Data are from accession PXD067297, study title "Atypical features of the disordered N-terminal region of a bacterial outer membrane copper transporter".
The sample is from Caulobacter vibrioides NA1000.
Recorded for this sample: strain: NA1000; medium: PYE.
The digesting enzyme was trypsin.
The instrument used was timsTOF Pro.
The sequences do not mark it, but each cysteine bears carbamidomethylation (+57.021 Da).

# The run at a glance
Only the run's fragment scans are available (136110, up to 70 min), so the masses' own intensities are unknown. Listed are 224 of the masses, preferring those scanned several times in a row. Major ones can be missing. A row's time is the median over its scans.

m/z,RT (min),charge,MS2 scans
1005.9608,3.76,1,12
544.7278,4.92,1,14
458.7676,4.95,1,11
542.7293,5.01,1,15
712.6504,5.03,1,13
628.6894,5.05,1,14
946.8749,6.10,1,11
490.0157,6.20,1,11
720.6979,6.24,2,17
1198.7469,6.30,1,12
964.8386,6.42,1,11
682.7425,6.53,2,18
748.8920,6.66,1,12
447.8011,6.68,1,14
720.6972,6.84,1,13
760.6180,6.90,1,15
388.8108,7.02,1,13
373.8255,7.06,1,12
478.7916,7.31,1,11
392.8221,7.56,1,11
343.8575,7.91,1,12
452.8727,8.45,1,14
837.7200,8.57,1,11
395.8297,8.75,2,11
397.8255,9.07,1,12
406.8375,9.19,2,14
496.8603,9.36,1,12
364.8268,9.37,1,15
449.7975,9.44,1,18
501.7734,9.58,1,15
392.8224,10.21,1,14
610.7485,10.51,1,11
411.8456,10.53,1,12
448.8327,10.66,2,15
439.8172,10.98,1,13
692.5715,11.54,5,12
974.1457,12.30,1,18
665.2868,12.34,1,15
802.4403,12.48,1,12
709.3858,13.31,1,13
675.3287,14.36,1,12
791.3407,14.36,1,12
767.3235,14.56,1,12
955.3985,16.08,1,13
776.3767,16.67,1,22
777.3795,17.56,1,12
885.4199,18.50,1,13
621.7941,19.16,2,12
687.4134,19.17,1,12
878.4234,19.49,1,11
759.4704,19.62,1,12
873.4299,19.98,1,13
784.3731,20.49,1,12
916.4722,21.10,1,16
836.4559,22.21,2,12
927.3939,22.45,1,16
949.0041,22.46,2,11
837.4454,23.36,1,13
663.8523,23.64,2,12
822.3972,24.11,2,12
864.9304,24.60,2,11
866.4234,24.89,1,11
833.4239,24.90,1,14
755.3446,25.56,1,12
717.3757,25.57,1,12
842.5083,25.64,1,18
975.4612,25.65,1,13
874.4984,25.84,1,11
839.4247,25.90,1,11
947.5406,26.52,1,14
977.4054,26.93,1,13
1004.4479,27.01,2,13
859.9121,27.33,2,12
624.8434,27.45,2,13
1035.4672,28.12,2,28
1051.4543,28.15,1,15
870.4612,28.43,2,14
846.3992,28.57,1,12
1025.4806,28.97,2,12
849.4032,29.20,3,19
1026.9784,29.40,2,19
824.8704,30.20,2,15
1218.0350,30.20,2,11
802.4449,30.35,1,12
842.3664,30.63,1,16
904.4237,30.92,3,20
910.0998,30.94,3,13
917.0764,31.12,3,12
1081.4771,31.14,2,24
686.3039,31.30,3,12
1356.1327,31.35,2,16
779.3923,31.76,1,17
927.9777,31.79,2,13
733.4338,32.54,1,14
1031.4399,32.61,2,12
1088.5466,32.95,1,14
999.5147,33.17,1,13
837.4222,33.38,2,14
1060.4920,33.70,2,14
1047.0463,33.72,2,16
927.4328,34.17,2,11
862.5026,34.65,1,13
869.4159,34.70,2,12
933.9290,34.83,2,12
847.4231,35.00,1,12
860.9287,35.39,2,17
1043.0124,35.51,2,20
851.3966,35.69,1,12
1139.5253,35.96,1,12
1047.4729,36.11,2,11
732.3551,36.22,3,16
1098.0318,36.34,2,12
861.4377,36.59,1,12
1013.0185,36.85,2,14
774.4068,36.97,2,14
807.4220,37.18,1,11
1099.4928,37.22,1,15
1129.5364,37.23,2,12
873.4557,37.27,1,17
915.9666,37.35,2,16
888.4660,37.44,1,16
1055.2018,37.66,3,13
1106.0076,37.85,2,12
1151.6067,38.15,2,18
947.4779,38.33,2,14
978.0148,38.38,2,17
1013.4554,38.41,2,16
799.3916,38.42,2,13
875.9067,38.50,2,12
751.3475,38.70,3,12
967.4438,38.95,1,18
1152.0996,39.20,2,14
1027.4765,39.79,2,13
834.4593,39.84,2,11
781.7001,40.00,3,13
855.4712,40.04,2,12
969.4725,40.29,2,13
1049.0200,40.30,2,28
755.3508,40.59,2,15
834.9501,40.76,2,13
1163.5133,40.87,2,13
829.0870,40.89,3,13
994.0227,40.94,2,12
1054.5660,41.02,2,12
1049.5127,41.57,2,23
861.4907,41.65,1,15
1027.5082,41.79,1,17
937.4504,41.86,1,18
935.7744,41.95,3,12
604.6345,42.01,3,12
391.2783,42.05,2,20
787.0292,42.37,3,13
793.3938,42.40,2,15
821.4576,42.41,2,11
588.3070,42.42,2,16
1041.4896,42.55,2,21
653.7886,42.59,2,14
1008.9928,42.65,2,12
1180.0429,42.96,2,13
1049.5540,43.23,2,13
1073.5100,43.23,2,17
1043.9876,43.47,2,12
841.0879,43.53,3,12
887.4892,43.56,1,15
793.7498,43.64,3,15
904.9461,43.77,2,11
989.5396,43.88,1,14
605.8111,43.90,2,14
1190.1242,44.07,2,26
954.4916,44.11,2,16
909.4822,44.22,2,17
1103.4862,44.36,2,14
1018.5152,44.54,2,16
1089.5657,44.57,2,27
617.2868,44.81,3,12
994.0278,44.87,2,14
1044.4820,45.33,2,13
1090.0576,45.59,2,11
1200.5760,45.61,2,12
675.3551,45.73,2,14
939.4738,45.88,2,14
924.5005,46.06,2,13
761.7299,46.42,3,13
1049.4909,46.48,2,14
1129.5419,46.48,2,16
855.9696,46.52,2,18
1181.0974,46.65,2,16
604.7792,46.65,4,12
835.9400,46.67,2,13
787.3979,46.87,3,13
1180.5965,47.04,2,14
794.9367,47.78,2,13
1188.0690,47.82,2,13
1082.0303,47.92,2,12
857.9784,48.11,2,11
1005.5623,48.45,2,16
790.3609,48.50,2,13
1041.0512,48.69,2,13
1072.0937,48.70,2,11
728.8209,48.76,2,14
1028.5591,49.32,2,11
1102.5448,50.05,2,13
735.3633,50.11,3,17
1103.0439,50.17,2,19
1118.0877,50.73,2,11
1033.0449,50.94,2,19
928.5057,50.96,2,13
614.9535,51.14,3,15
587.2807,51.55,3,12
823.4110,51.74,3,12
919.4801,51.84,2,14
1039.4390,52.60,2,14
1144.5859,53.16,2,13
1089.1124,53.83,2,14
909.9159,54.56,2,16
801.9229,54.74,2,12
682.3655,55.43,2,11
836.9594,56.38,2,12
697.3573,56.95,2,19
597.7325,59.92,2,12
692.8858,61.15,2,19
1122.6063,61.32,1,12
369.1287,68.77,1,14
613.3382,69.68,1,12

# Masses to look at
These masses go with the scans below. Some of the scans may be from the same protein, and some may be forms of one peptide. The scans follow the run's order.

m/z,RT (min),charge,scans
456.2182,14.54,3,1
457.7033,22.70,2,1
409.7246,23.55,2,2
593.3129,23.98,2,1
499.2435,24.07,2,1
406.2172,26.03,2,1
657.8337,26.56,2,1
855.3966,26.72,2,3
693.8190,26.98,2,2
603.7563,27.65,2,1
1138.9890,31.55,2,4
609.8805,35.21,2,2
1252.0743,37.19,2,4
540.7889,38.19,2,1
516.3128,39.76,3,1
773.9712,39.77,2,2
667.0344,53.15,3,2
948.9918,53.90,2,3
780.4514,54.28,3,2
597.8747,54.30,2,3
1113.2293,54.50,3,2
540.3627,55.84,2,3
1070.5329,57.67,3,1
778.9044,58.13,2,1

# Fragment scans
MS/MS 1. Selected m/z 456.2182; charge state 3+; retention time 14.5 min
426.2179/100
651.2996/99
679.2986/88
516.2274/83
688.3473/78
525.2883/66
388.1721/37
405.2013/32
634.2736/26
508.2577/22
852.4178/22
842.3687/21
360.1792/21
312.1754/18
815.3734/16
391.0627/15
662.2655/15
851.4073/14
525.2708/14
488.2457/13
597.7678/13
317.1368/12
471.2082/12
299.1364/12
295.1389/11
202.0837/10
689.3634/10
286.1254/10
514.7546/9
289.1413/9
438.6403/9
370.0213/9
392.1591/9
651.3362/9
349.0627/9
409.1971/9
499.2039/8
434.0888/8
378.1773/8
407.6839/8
Peptide call: RCAQYYVNHR - high
Protein: Small ribosomal subunit protein uS2 (rpsB, B8GWS3)
Fragment matches:
a2	289.1413
y2	312.1754
b2	317.1368
a3	360.1792
b3	388.1721
y3-NH3	409.1971
y3	426.2179
b7++	471.2082
b4-NH3	499.2039
y4-NH3	508.2577
b4	516.2274
y4	525.2883
a5	651.2996
b5-NH3	662.2655
b5	679.2986
y5	688.3473
b6	842.3687
y6	851.4073

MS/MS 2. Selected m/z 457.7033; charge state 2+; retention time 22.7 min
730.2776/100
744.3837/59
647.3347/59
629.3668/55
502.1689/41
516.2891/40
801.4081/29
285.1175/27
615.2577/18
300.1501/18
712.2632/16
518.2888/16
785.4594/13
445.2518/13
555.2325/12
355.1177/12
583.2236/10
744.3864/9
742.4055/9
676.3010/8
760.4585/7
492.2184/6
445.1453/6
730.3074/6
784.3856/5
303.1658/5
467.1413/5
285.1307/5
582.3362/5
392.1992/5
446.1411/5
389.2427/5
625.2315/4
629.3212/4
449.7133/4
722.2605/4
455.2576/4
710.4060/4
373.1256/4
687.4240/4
Peptide call: ALDLGCHE - high
Protein: DUF885 domain-containing protein (CCNA_03382, A0A0H3CCY9)
Fragment matches:
y2	285.1175
b3	300.1501
int. GCH	355.1177
y3	445.1453
y4	502.1689
y5	615.2577
y6-H2O	712.2632
y6	730.2776

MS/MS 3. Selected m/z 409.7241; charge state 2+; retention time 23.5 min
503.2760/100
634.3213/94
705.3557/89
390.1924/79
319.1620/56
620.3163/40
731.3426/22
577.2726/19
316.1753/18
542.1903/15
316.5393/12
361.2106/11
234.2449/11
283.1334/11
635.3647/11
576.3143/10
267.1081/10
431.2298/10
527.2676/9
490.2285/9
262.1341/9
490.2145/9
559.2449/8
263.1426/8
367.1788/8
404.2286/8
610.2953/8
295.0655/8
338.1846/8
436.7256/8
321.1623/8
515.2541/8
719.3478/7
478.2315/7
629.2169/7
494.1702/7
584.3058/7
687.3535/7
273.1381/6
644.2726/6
Peptide call: LAMIAGDK - high
Protein: DUF885 domain-containing protein (CCNA_03382, A0A0H3CCY9)
Fragment matches:
b3	316.1753
y3	319.1620
y4	390.1924
y5	503.2760
y6	634.3213
y7-H2O	687.3535
y7	705.3557

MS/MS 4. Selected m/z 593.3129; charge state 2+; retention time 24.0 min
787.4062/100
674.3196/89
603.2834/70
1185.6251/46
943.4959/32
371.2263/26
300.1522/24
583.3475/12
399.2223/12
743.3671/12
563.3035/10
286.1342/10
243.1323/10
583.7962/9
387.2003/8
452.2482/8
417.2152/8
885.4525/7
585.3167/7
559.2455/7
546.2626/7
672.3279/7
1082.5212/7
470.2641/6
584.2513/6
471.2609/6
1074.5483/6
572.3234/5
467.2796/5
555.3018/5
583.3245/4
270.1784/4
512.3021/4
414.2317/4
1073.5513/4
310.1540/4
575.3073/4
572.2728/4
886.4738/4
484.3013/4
Peptide call: LEGVLAGEGQGR - high
Protein: Small ribosomal subunit protein uS2 (rpsB, B8GWS3)
Fragment matches:
b2	243.1323
int. GVL	270.1784
b3	300.1522
a4	371.2263
b4	399.2223
y4	417.2152
b5	512.3021
y5	546.2626
b6	583.3475
y6	603.2834
y7	674.3196
y8	787.4062
y9	886.4738
y10	943.4959
p	1185.6251

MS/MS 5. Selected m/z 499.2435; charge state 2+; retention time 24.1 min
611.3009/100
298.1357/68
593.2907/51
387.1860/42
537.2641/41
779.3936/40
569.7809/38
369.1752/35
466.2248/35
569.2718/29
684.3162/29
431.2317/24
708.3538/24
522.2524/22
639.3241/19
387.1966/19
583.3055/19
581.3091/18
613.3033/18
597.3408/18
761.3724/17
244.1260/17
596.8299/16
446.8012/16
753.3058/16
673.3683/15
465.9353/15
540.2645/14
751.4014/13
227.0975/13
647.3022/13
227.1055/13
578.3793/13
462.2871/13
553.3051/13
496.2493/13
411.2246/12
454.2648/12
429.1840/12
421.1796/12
Peptide call: ELAPEAPAAE - high
Protein: Small ribosomal subunit protein uS2 (rpsB, B8GWS3)
Fragment matches:
y4-H2O	369.1752
y4	387.1860
b4	411.2246
int. PEAPA	466.2248
b5-H2O	522.2524
int. PEAPAA	537.2641
b5	540.2645
a6	583.3055
b6-H2O	593.2907
b6	611.3009
y7	684.3162
b7	708.3538
b8	779.3936

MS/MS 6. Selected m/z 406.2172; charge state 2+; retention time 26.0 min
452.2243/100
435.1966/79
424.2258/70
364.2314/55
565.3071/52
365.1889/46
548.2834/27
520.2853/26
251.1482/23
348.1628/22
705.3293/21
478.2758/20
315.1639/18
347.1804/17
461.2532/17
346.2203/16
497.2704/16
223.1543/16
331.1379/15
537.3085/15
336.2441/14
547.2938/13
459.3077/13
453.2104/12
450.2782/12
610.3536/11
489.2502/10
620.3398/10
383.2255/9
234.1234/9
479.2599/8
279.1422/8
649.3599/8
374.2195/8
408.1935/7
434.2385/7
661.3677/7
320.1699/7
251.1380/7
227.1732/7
Peptide call: SNIHIID - fairly high
Protein: Small ribosomal subunit protein uS2 (rpsB, B8GWS3)
Fragment matches:
b3	315.1639
int. IHI	364.2314
int. NIH	365.1889
a4	424.2258
b4-NH3	435.1966
b4	452.2243
int. NIHI	478.2758
y4-H2O	479.2599
y4	497.2704
a5	537.3085
b5-H2O	547.2938
b5-NH3	548.2834
b5	565.3071
y5	610.3536
b6-NH3	661.3677

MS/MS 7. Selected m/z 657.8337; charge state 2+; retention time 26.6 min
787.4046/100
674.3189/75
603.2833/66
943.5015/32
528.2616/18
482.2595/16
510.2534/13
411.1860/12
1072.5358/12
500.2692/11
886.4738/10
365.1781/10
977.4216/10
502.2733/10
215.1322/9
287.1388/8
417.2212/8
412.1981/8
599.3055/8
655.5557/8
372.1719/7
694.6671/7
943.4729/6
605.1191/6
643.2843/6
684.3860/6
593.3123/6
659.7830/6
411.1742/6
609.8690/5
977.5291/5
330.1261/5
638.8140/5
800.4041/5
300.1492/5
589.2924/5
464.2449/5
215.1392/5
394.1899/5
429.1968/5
Compared with scan 4, this peptide measures about 129.04 Da heavier. Recurring here: that scan's y4, y6, y7, y8, y9 and y10. Moved by the same mass: scan 4's b2 to 372.1719 (b3 here), b3 to 429.1968 (b4 here), b4 to 528.2616 (b5 here).
Peptide call: ELEGVLAGEGQGR - high
Protein: Small ribosomal subunit protein uS2 (rpsB, B8GWS3)
Fragment matches:
a2	215.1392
b3	372.1719
b4-H2O	411.1860
y4	417.2212
b4	429.1968
a5	500.2692
b5-H2O	510.2534
b5	528.2616
y12++	593.3123
y6	603.2833
y7	674.3189
y8	787.4046
y9	886.4738
y10	943.5015
y11	1072.5358

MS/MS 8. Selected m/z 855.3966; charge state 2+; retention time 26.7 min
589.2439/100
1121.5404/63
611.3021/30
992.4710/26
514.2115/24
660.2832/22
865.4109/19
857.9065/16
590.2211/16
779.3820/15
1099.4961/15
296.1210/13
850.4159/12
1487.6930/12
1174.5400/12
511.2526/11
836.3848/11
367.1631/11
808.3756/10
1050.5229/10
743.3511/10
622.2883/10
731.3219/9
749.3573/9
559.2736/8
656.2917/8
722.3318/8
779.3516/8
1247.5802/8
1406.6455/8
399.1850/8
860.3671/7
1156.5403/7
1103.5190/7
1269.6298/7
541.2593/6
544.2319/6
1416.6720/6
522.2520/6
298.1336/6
Against scan 5, this peptide measures about 712.31 Da heavier. Recurring here: scan 5's b6 and b8. Shifted by that mass: that scan's y4 to 1099.4961 (y12 here).
Peptide call: ELAPEAPAAEAAPESAEG - fairly high
Protein: Small ribosomal subunit protein uS2 (rpsB, B8GWS3)
Fragment matches:
int. PAAEAA	511.2526
int. PESAE	514.2115
b5-H2O	522.2520
y6	589.2439
b6	611.3021
y7	660.2832
y8	731.3219
b8	779.3820
b9	850.4159
y9	860.3671
b11	1050.5229
y12	1099.4961
b12-H2O	1103.5190
b12	1121.5404
b15-H2O	1416.6720
b16-H2O	1487.6930

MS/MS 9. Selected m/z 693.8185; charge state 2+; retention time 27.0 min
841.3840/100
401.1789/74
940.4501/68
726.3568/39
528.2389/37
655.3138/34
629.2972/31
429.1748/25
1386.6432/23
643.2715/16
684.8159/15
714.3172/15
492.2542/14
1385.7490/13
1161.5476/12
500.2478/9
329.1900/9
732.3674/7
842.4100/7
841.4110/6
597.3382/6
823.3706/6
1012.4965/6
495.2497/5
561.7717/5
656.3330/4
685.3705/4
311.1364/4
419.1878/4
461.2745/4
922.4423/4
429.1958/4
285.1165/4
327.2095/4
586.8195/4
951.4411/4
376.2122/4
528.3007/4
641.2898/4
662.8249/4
Peptide call: EPGYVDAYYGPR - high
Protein: DUF885 domain-containing protein (CCNA_03382, A0A0H3CCY9)
Fragment matches:
y3	329.1900
b4-H2O	429.1748
y4	492.2542
b5-H2O	528.2389
y11++	629.2972
b6-H2O	643.2715
y5	655.3138
p-H2O++	684.8159
b7-H2O	714.3172
y6	726.3568
y7-H2O	823.3706
y7	841.3840
y8-H2O	922.4423
y8	940.4501

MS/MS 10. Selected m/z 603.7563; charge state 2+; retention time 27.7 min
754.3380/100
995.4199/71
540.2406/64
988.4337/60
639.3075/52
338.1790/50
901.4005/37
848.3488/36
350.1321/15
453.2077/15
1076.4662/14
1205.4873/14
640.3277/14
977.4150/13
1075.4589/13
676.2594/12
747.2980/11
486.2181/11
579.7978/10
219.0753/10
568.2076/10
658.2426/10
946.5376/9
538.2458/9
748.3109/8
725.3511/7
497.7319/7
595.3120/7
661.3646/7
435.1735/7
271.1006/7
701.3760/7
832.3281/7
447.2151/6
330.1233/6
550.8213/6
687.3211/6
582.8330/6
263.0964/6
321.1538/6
Peptide call: MSSFDVSDYR - high
Protein: Antibiotic biosynthesis monooxygenase family protein (CCNA_00194, A0A0H3C5D2)
Fragment matches:
y2-NH3	321.1538
y2	338.1790
int. SFD	350.1321
b4-H2O	435.1735
y3	453.2077
y9++	538.2458
y4	540.2406
b5	568.2076
y5	639.3075
y6	754.3380
y7	901.4005
y8	988.4337
y9	1075.4589
y9 13C	1076.4662

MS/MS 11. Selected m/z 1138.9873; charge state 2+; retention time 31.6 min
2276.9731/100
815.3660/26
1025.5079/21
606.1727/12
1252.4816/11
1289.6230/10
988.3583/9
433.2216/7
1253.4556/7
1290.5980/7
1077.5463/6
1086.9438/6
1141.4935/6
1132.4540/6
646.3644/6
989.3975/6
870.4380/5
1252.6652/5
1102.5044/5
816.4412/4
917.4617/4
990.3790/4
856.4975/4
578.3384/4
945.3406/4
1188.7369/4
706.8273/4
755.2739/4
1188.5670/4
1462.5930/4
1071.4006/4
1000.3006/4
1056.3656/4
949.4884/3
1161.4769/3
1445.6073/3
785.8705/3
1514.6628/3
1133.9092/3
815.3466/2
Peptide call: DTNCDPDGITYPIPGNDDAAR - fairly high
Protein: Small ribosomal subunit protein uS2 (rpsB, B8GWS3)
Fragment matches:
b5	606.1727
y8	815.3660
b9	988.3583
y10	1025.5079
b10-H2O	1071.4006
y11	1188.5670
b11	1252.4816
y12	1289.6230
b13-NH3	1445.6073
b13	1462.5930
p	2276.9731

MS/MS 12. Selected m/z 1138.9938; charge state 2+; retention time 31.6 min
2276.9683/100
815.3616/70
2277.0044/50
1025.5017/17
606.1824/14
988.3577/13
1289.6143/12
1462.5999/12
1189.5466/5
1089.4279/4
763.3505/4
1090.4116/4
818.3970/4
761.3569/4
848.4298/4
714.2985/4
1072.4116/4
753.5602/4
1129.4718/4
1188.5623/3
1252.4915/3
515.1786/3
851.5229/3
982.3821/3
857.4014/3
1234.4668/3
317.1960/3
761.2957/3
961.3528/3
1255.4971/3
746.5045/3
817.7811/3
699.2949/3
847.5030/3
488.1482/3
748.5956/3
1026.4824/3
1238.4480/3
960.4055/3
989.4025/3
Same precursor as scan 11 and at about the same time. Shared peaks include that scan's b5, b9, b11, b13, y8, y10, y11 and y12.
Peptide call: DTNCDPDGITYPIPGNDDAAR - fairly high
Protein: Small ribosomal subunit protein uS2 (rpsB, B8GWS3)
Fragment matches:
y3	317.1960
int. CDPD	488.1482
b5	606.1824
y8	815.3616
b9	988.3577
y10	1025.5017
b10	1089.4279
y11	1188.5623
b11-H2O	1234.4668
b11	1252.4915
y12	1289.6143
b13	1462.5999
p	2276.9683

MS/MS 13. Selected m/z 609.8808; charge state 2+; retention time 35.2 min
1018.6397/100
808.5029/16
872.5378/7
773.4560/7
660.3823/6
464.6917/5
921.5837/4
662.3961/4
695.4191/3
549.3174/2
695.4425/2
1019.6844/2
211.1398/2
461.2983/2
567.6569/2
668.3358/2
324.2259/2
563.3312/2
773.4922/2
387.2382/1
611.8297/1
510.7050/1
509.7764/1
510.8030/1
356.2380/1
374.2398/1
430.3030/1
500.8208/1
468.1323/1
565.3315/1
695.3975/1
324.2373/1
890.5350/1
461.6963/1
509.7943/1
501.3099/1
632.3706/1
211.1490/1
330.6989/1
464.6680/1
Peptide call: SIPLLHQALVK - high
Protein: Small ribosomal subunit protein uS2 (rpsB, B8GWS3)
Fragment matches:
int. IPL	324.2259
y4	430.3030
y8++	461.2983
y9-NH3++	501.3099
int. PLLHQA	660.3823
y6	695.4191
y7	808.5029
y8	921.5837
y9	1018.6397

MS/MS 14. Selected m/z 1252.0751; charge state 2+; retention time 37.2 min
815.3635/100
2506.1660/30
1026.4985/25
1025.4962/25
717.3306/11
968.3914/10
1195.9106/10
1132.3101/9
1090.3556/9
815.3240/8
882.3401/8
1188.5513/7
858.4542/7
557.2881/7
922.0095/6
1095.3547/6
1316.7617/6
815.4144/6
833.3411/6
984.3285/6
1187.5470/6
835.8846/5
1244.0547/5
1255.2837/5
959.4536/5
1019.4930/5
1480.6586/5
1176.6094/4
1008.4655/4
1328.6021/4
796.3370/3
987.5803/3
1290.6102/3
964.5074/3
Relative to scan 12, the neutral mass is about 226.16 Da heavier. Recurring here: scan 12's y8, y10 and y11.
Peptide call: ILDTNCDPDGITYPIPGNDDAAR - low
Protein: Small ribosomal subunit protein uS2 (rpsB, B8GWS3), if the peptide is right
Fragment matches:
b5	557.2881
b6	717.3306
b7-NH3	815.3240
y8	815.3635
y10-NH3	1008.4655
y10	1025.4962
y10 13C	1026.4985
y11	1188.5513

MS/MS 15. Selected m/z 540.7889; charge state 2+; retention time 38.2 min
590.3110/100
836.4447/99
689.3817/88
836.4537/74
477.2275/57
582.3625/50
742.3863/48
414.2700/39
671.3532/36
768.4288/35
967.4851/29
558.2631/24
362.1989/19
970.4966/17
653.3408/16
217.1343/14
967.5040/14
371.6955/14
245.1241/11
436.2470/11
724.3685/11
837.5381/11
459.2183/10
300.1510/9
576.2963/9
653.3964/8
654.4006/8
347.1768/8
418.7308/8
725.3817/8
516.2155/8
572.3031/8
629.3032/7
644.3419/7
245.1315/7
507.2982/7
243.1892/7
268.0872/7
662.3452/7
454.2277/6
Peptide call: IMFVIDTNK - high
Protein: Small ribosomal subunit protein uS2 (rpsB, B8GWS3)
Fragment matches:
a2	217.1343
b2	245.1315
y3	362.1989
y7++	418.7308
y4-H2O	459.2183
y4	477.2275
y5-H2O	572.3031
y5	590.3110
y6	689.3817
y7	836.4537
y8	967.4851

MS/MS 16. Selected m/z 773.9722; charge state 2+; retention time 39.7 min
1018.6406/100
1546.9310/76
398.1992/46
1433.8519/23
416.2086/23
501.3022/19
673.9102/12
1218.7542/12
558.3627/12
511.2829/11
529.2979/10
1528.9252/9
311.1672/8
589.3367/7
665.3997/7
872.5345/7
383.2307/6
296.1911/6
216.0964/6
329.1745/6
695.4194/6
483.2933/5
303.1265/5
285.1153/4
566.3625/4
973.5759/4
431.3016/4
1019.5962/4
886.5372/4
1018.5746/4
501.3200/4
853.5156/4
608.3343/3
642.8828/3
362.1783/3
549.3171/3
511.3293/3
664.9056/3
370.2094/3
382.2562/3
Peptide call: LSQSIPLLHQALVK - high
Protein: Small ribosomal subunit protein uS2 (rpsB, B8GWS3)
Fragment matches:
int. SQ	216.0964
b3-H2O	311.1672
b4-H2O	398.1992
b4	416.2086
a5	501.3022
b5-H2O	511.2829
b5	529.2979
y5	558.3627
y10++	566.3625
b6-H2O	608.3343
y12-H2O++	664.9056
y12-NH3++	665.3997
y12++	673.9102
y6	695.4194
y9	1018.6406
y11	1218.7542
y13	1433.8519
p	1546.9310

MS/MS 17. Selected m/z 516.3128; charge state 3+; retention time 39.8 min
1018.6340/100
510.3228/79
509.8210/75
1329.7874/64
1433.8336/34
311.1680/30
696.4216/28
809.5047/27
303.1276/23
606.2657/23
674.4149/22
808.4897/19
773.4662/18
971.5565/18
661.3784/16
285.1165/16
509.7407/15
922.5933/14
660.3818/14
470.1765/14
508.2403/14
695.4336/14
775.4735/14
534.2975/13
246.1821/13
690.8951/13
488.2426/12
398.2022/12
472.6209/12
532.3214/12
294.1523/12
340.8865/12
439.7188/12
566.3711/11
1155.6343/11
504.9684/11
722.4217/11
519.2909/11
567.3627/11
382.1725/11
The same neutral mass as scan 16, at another charge and at about the same time. Recurring here: that scan's y6, y9, y10++ and y13.
Peptide call: LSQSIPLLHQALVK - fairly high
Protein: Small ribosomal subunit protein uS2 (rpsB, B8GWS3)
Fragment matches:
y2	246.1821
int. SQS-H2O	285.1165
int. SQS	303.1276
b3-H2O	311.1680
b4-H2O	398.2022
y9++	509.8210
y9++ 13C	510.3228
y10++	566.3711
int. PLLHQA	660.3818
y6	695.4336
b7-NH3	722.4217
y7	808.4897
b9-H2O	971.5565
y9	1018.6340
y12-NH3	1329.7874
y13	1433.8336

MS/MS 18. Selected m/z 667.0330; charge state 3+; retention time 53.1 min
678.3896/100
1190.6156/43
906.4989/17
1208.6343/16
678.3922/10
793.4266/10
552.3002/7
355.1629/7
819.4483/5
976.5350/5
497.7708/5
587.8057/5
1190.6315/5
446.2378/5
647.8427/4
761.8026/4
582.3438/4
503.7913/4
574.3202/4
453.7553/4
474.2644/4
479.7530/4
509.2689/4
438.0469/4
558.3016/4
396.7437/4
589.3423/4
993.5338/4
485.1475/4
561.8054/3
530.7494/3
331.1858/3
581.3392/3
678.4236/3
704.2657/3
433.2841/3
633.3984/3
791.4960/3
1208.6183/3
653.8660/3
Peptide call: SNIHIIDLSQSIPLLHQA - medium
Protein: Small ribosomal subunit protein uS2 (rpsB, B8GWS3), if the peptide is right
Fragment matches:
b6-NH3++	331.1858
b8++	453.7553
y9++	503.7913
b10-H2O++	552.3002
y5	581.3392
int. PLLHQ	589.3423
b6	678.3922
b7	793.4266
b8	906.4989
b9	993.5338
b11-H2O	1190.6156
b11	1208.6343

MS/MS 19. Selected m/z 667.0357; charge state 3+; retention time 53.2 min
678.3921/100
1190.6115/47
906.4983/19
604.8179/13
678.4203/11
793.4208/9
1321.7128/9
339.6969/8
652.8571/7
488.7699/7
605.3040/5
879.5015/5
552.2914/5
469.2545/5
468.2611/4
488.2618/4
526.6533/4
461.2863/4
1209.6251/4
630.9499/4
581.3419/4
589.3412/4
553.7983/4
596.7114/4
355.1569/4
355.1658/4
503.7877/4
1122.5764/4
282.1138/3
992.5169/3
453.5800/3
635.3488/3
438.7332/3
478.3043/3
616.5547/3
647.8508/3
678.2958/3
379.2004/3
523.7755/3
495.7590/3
Peptide call: SNIHIIDLSQSIPLLHQA - high
Protein: Small ribosomal subunit protein uS2 (rpsB, B8GWS3)
Fragment matches:
b6++	339.6969
int. PLLH	461.2863
y4	468.2611
b9-H2O++	488.2618
y9++	503.7877
b10-H2O++	552.2914
y5	581.3419
b11++	604.8179
b6	678.3921
b7	793.4208
b8	906.4983
b11-H2O	1190.6115
b12	1321.7128

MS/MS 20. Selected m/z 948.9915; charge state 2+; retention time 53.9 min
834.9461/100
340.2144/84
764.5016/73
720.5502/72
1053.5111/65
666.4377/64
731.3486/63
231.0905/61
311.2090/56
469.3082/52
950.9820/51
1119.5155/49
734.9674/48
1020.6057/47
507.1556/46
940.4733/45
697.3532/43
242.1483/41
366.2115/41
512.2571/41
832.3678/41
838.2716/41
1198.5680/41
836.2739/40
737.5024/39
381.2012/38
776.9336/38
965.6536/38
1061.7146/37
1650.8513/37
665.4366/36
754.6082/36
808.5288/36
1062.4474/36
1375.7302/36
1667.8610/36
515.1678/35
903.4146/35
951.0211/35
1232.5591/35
Peptide call: KLNIPVVAILDTNCDPD - low
Protein: Small ribosomal subunit protein uS2 (rpsB, B8GWS3), if the peptide is right
Fragment matches:
b4	469.3082
b6	665.4366
b7	764.5016
y7	836.2739
p-NH3++	940.4733
b10	1061.7146
y9	1062.4474
y11	1232.5591

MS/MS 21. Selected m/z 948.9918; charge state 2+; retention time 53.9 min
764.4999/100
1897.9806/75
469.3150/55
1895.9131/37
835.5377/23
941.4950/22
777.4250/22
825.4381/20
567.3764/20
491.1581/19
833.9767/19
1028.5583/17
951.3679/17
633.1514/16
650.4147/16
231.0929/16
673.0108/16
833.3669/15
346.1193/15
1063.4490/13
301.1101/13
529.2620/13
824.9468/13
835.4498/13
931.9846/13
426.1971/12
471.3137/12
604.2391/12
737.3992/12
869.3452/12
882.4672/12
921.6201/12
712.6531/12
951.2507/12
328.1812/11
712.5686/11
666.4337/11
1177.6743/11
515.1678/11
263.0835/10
Peptide call: KLNIPVVAILDTNCDPD - medium
Protein: Small ribosomal subunit protein uS2 (rpsB, B8GWS3), if the peptide is right
Fragment matches:
y3	346.1193
b4	469.3150
b7	764.4999
b8	835.5377
b16++	882.4672

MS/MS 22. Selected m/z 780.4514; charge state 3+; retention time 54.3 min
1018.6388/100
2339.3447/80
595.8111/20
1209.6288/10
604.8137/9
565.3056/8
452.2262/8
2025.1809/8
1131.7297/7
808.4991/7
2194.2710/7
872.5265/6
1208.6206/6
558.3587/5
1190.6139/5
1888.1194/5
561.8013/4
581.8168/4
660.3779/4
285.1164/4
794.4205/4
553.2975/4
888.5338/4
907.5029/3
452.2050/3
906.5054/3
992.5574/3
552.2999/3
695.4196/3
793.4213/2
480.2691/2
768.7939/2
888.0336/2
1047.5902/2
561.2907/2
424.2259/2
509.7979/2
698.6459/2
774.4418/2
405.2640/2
Against scan 19, the neutral mass is about 340.25 Da heavier. Shared peaks include that scan's b7, b8 and b11++. Shifted by that mass: scan 19's y4 to 808.4991 (y7 here).
Peptide call: SNIHIIDLSQSIPLLHQALVK - high
Protein: Small ribosomal subunit protein uS2 (rpsB, B8GWS3)
Fragment matches:
a4	424.2259
b4	452.2262
b10-H2O++	552.2999
y5	558.3587
b10++	561.2907
b5	565.3056
b11-H2O++	595.8111
b11++	604.8137
b6-H2O	660.3779
y6	695.4196
p-H2O+++	774.4418
b7	793.4213
y7	808.4991
y16++	888.0336
y16++ 13C	888.5338
b8	906.5054
b8 13C	907.5029
y9	1018.6388
b19++	1047.5902
y10	1131.7297
b11-H2O	1190.6139
b11	1208.6206
y17	1888.1194
y18	2025.1809
p	2339.3447

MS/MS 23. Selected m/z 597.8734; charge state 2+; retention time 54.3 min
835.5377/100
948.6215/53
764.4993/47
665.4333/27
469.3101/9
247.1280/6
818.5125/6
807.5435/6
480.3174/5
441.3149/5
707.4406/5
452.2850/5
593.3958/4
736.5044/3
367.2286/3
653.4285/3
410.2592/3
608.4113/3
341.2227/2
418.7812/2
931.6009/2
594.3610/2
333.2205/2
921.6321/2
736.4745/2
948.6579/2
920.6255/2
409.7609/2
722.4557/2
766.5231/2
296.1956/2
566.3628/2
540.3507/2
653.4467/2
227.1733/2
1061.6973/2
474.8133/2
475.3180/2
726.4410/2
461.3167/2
Peptide call: KLNIPVVAILD - high
Protein: Small ribosomal subunit protein uS2 (rpsB, B8GWS3)
Fragment matches:
int. IL	227.1733
y2	247.1280
int. PVV	296.1956
b6++	333.2205
b8-NH3++	409.7609
a4	441.3149
b4-NH3	452.2850
b4	469.3101
b9++	474.8133
b9++ 13C	475.3180
int. PVVAI	480.3174
b5	566.3628
int. PVVAIL	593.3958
b6	665.4333
y7	726.4410
a7	736.5044
b7	764.4993
a8	807.5435
b8-NH3	818.5125
b8	835.5377
a9	920.6255
a9 13C	921.6321
b9-NH3	931.6009
b9	948.6215
b10	1061.6973

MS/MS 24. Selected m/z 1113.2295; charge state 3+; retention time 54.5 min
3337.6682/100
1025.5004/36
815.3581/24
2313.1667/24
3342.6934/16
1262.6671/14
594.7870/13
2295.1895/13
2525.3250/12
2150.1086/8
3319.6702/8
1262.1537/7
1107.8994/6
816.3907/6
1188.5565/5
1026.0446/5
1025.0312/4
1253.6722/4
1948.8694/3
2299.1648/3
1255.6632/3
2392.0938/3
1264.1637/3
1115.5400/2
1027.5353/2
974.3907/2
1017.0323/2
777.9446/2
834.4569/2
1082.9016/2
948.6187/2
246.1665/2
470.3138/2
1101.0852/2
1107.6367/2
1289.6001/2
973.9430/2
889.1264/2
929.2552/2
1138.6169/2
Relative to scan 12, the neutral mass is about 1060.69 Da heavier. The peaks in common include scan 12's y8, y10, y11 and y12. Moved by the same mass: scan 12's b10 to 2150.1086 (b20 here), b11 to 2313.1667 (b21 here).
Peptide call: KLNIPVVAILDTNCDPDGITYPIPGNDDAAR - low
Protein: Small ribosomal subunit protein uS2 (rpsB, B8GWS3), if the peptide is right
Fragment matches:
y11++	594.7870
y8	815.3581
b9	948.6187
b19++	1025.0312
y10	1025.5004
y11	1188.5565
b23++	1262.1537
y12	1289.6001
b20	2150.1086
b21	2313.1667
p	3337.6682

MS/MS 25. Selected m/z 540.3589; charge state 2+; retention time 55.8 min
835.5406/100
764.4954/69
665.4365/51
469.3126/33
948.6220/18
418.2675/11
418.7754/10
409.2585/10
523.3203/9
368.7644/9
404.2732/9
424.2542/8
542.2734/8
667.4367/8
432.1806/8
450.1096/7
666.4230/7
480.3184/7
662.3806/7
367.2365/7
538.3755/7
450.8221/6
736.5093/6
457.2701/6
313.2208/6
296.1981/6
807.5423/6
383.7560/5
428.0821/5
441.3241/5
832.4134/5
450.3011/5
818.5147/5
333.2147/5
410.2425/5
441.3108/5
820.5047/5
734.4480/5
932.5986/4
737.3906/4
Relative to scan 23, the neutral mass is about 115.03 Da lighter. Recurring here: scan 23's b4, b6, b6++, b7, b8 and b9.
Peptide call: KLNIPVVAIL - fairly high
Protein: Small ribosomal subunit protein uS2 (rpsB, B8GWS3)
Fragment matches:
int. PVV	296.1981
b6++	333.2147
b8++	418.2675
int. NIPV	424.2542
b4	469.3126
int. PVVAI	480.3184
b6	665.4365
a7	736.5093
b7	764.4954
a8	807.5423
b8-NH3	818.5147
b8	835.5406
b9	948.6220

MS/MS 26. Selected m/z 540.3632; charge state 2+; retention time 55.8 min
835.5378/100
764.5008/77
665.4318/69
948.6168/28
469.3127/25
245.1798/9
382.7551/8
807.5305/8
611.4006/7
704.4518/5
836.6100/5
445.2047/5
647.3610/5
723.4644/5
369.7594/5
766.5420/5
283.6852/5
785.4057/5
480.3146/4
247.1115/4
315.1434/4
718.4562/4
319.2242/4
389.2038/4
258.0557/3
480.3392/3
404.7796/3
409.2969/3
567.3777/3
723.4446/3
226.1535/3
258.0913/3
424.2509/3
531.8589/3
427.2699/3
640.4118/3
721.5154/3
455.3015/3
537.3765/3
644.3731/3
Same precursor as scan 25 and at about the same time. Recurring here: that scan's b4, b6, b7, b8 and b9.
Peptide call: KLNIPVVAIL - high
Protein: Small ribosomal subunit protein uS2 (rpsB, B8GWS3)
Fragment matches:
b5++	283.6852
b7++	382.7551
int. NIPV	424.2509
b4	469.3127
int. PVVAI	480.3146
b6	665.4318
b7	764.5008
b8	835.5378
b9	948.6168

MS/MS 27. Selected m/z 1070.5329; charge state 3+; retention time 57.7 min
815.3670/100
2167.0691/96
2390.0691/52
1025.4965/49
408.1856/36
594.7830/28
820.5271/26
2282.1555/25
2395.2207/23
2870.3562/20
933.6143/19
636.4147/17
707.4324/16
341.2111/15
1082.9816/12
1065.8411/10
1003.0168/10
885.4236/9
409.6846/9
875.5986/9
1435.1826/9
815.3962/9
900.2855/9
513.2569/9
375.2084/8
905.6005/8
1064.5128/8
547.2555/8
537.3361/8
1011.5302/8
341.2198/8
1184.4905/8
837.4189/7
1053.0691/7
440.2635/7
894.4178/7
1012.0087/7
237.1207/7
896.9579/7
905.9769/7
Compared with scan 12, the neutral mass is about 932.60 Da heavier. The peaks in common include scan 12's y8 and y10. Shifted by that mass: scan 12's b13 to 2395.2207 (b22 here).
Peptide call: LNIPVVAILDTNCDPDGITYPIPGNDDAAR - fairly high
Protein: Small ribosomal subunit protein uS2 (rpsB, B8GWS3)
Fragment matches:
b3	341.2198
y8++	408.1856
y10++	513.2569
b5	537.3361
y5	547.2555
y11++	594.7830
b6	636.4147
b7	707.4324
y8	815.3670
b8	820.5271
b9	933.6143
y10	1025.4965
p-H2O+++	1064.5128
y27++	1435.1826
b20-H2O	2167.0691
b21	2282.1555
y22	2390.0691
b22	2395.2207

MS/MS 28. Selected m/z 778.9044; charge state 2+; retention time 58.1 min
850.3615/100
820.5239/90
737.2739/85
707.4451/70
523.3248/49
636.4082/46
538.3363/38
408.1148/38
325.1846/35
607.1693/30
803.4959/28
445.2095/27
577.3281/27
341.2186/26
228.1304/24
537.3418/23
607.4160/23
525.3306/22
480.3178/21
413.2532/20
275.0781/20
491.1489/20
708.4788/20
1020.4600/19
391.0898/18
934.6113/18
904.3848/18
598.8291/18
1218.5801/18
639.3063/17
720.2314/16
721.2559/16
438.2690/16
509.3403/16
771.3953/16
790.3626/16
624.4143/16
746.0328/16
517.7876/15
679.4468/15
Compared with scan 27, the neutral mass is about 1652.78 Da lighter. Recurring here: scan 27's b3, b5, b6, b7 and b8. Moved by the same mass: scan 27's y22 to 737.2739 (y6 here).
Peptide call: LNIPVVAILDTNCD - high
Protein: Small ribosomal subunit protein uS2 (rpsB, B8GWS3)
Fragment matches:
b2	228.1304
int. NC	275.0781
int. NIP	325.1846
b3	341.2186
y3-NH3	391.0898
y3	408.1148
b4	438.2690
int. PVVAI	480.3178
y4-H2O	491.1489
a5	509.3403
b5	537.3418
y5-NH3	607.1693
b6	636.4082
a7	679.4468
b7	707.4451
y6	737.2739
b8-NH3	803.4959
b8	820.5239
y7	850.3615
y8-NH3	904.3848
y9	1020.4600

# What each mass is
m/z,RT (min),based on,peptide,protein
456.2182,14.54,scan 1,RCAQYYVNHR,rpsB
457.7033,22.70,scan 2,ALDLGCHE,DUF885 domain-containing protein (A0A0H3CCY9)
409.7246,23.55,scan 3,LAMIAGDK,DUF885 domain-containing protein (A0A0H3CCY9)
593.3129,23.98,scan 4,LEGVLAGEGQGR,rpsB
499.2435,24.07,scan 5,ELAPEAPAAE,rpsB
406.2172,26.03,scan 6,SNIHIID,rpsB
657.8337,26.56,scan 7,ELEGVLAGEGQGR,rpsB
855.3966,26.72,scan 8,ELAPEAPAAEAAPESAEG,rpsB
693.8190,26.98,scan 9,EPGYVDAYYGPR,DUF885 domain-containing protein (A0A0H3CCY9)
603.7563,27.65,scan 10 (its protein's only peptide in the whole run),MSSFDVSDYR,Antibiotic biosynthesis monooxygenase family protein (A0A0H3C5D2) (rests on one peptide)
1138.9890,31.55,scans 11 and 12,DTNCDPDGITYPIPGNDDAAR,rpsB
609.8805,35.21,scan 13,SIPLLHQALVK,rpsB
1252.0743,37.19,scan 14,ILDTNCDPDGITYPIPGNDDAAR (uncertain),"rpsB, if the peptide is right"
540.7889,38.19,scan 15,IMFVIDTNK,rpsB
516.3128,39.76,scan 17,LSQSIPLLHQALVK,rpsB
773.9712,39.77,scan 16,LSQSIPLLHQALVK,rpsB
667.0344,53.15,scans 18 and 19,SNIHIIDLSQSIPLLHQA,rpsB
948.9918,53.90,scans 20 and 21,KLNIPVVAILDTNCDPD (uncertain),"rpsB, if the peptide is right"
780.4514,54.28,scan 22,SNIHIIDLSQSIPLLHQALVK,rpsB
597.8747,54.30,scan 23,KLNIPVVAILD,rpsB
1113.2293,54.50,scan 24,KLNIPVVAILDTNCDPDGITYPIPGNDDAAR (uncertain),"rpsB, if the peptide is right"
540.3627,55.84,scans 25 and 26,KLNIPVVAIL,rpsB
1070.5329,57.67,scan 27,LNIPVVAILDTNCDPDGITYPIPGNDDAAR,rpsB
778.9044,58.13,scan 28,LNIPVVAILDTNCD,rpsB

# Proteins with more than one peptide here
- Scans 1, 4, 5, 6, 7, 8, 11, 12, 13, 15, 16, 17, 19, 22, 23, 25, 26, 27 and 28: 16 peptides of Small ribosomal subunit protein uS2 (rpsB, B8GWS3). These scans cover residues 38-58, 88-97, 118-130, 161-169, 179-209 and 251-268 of its 268 residues. Scans 14, 18, 20, 21 and 24 may belong here too.
- Scans 2, 3 and 9: 3 peptides of DUF885 domain-containing protein (CCNA_03382, A0A0H3CCY9). These scans cover residues 49-60, 117-124 and 246-253 of its 433 residues.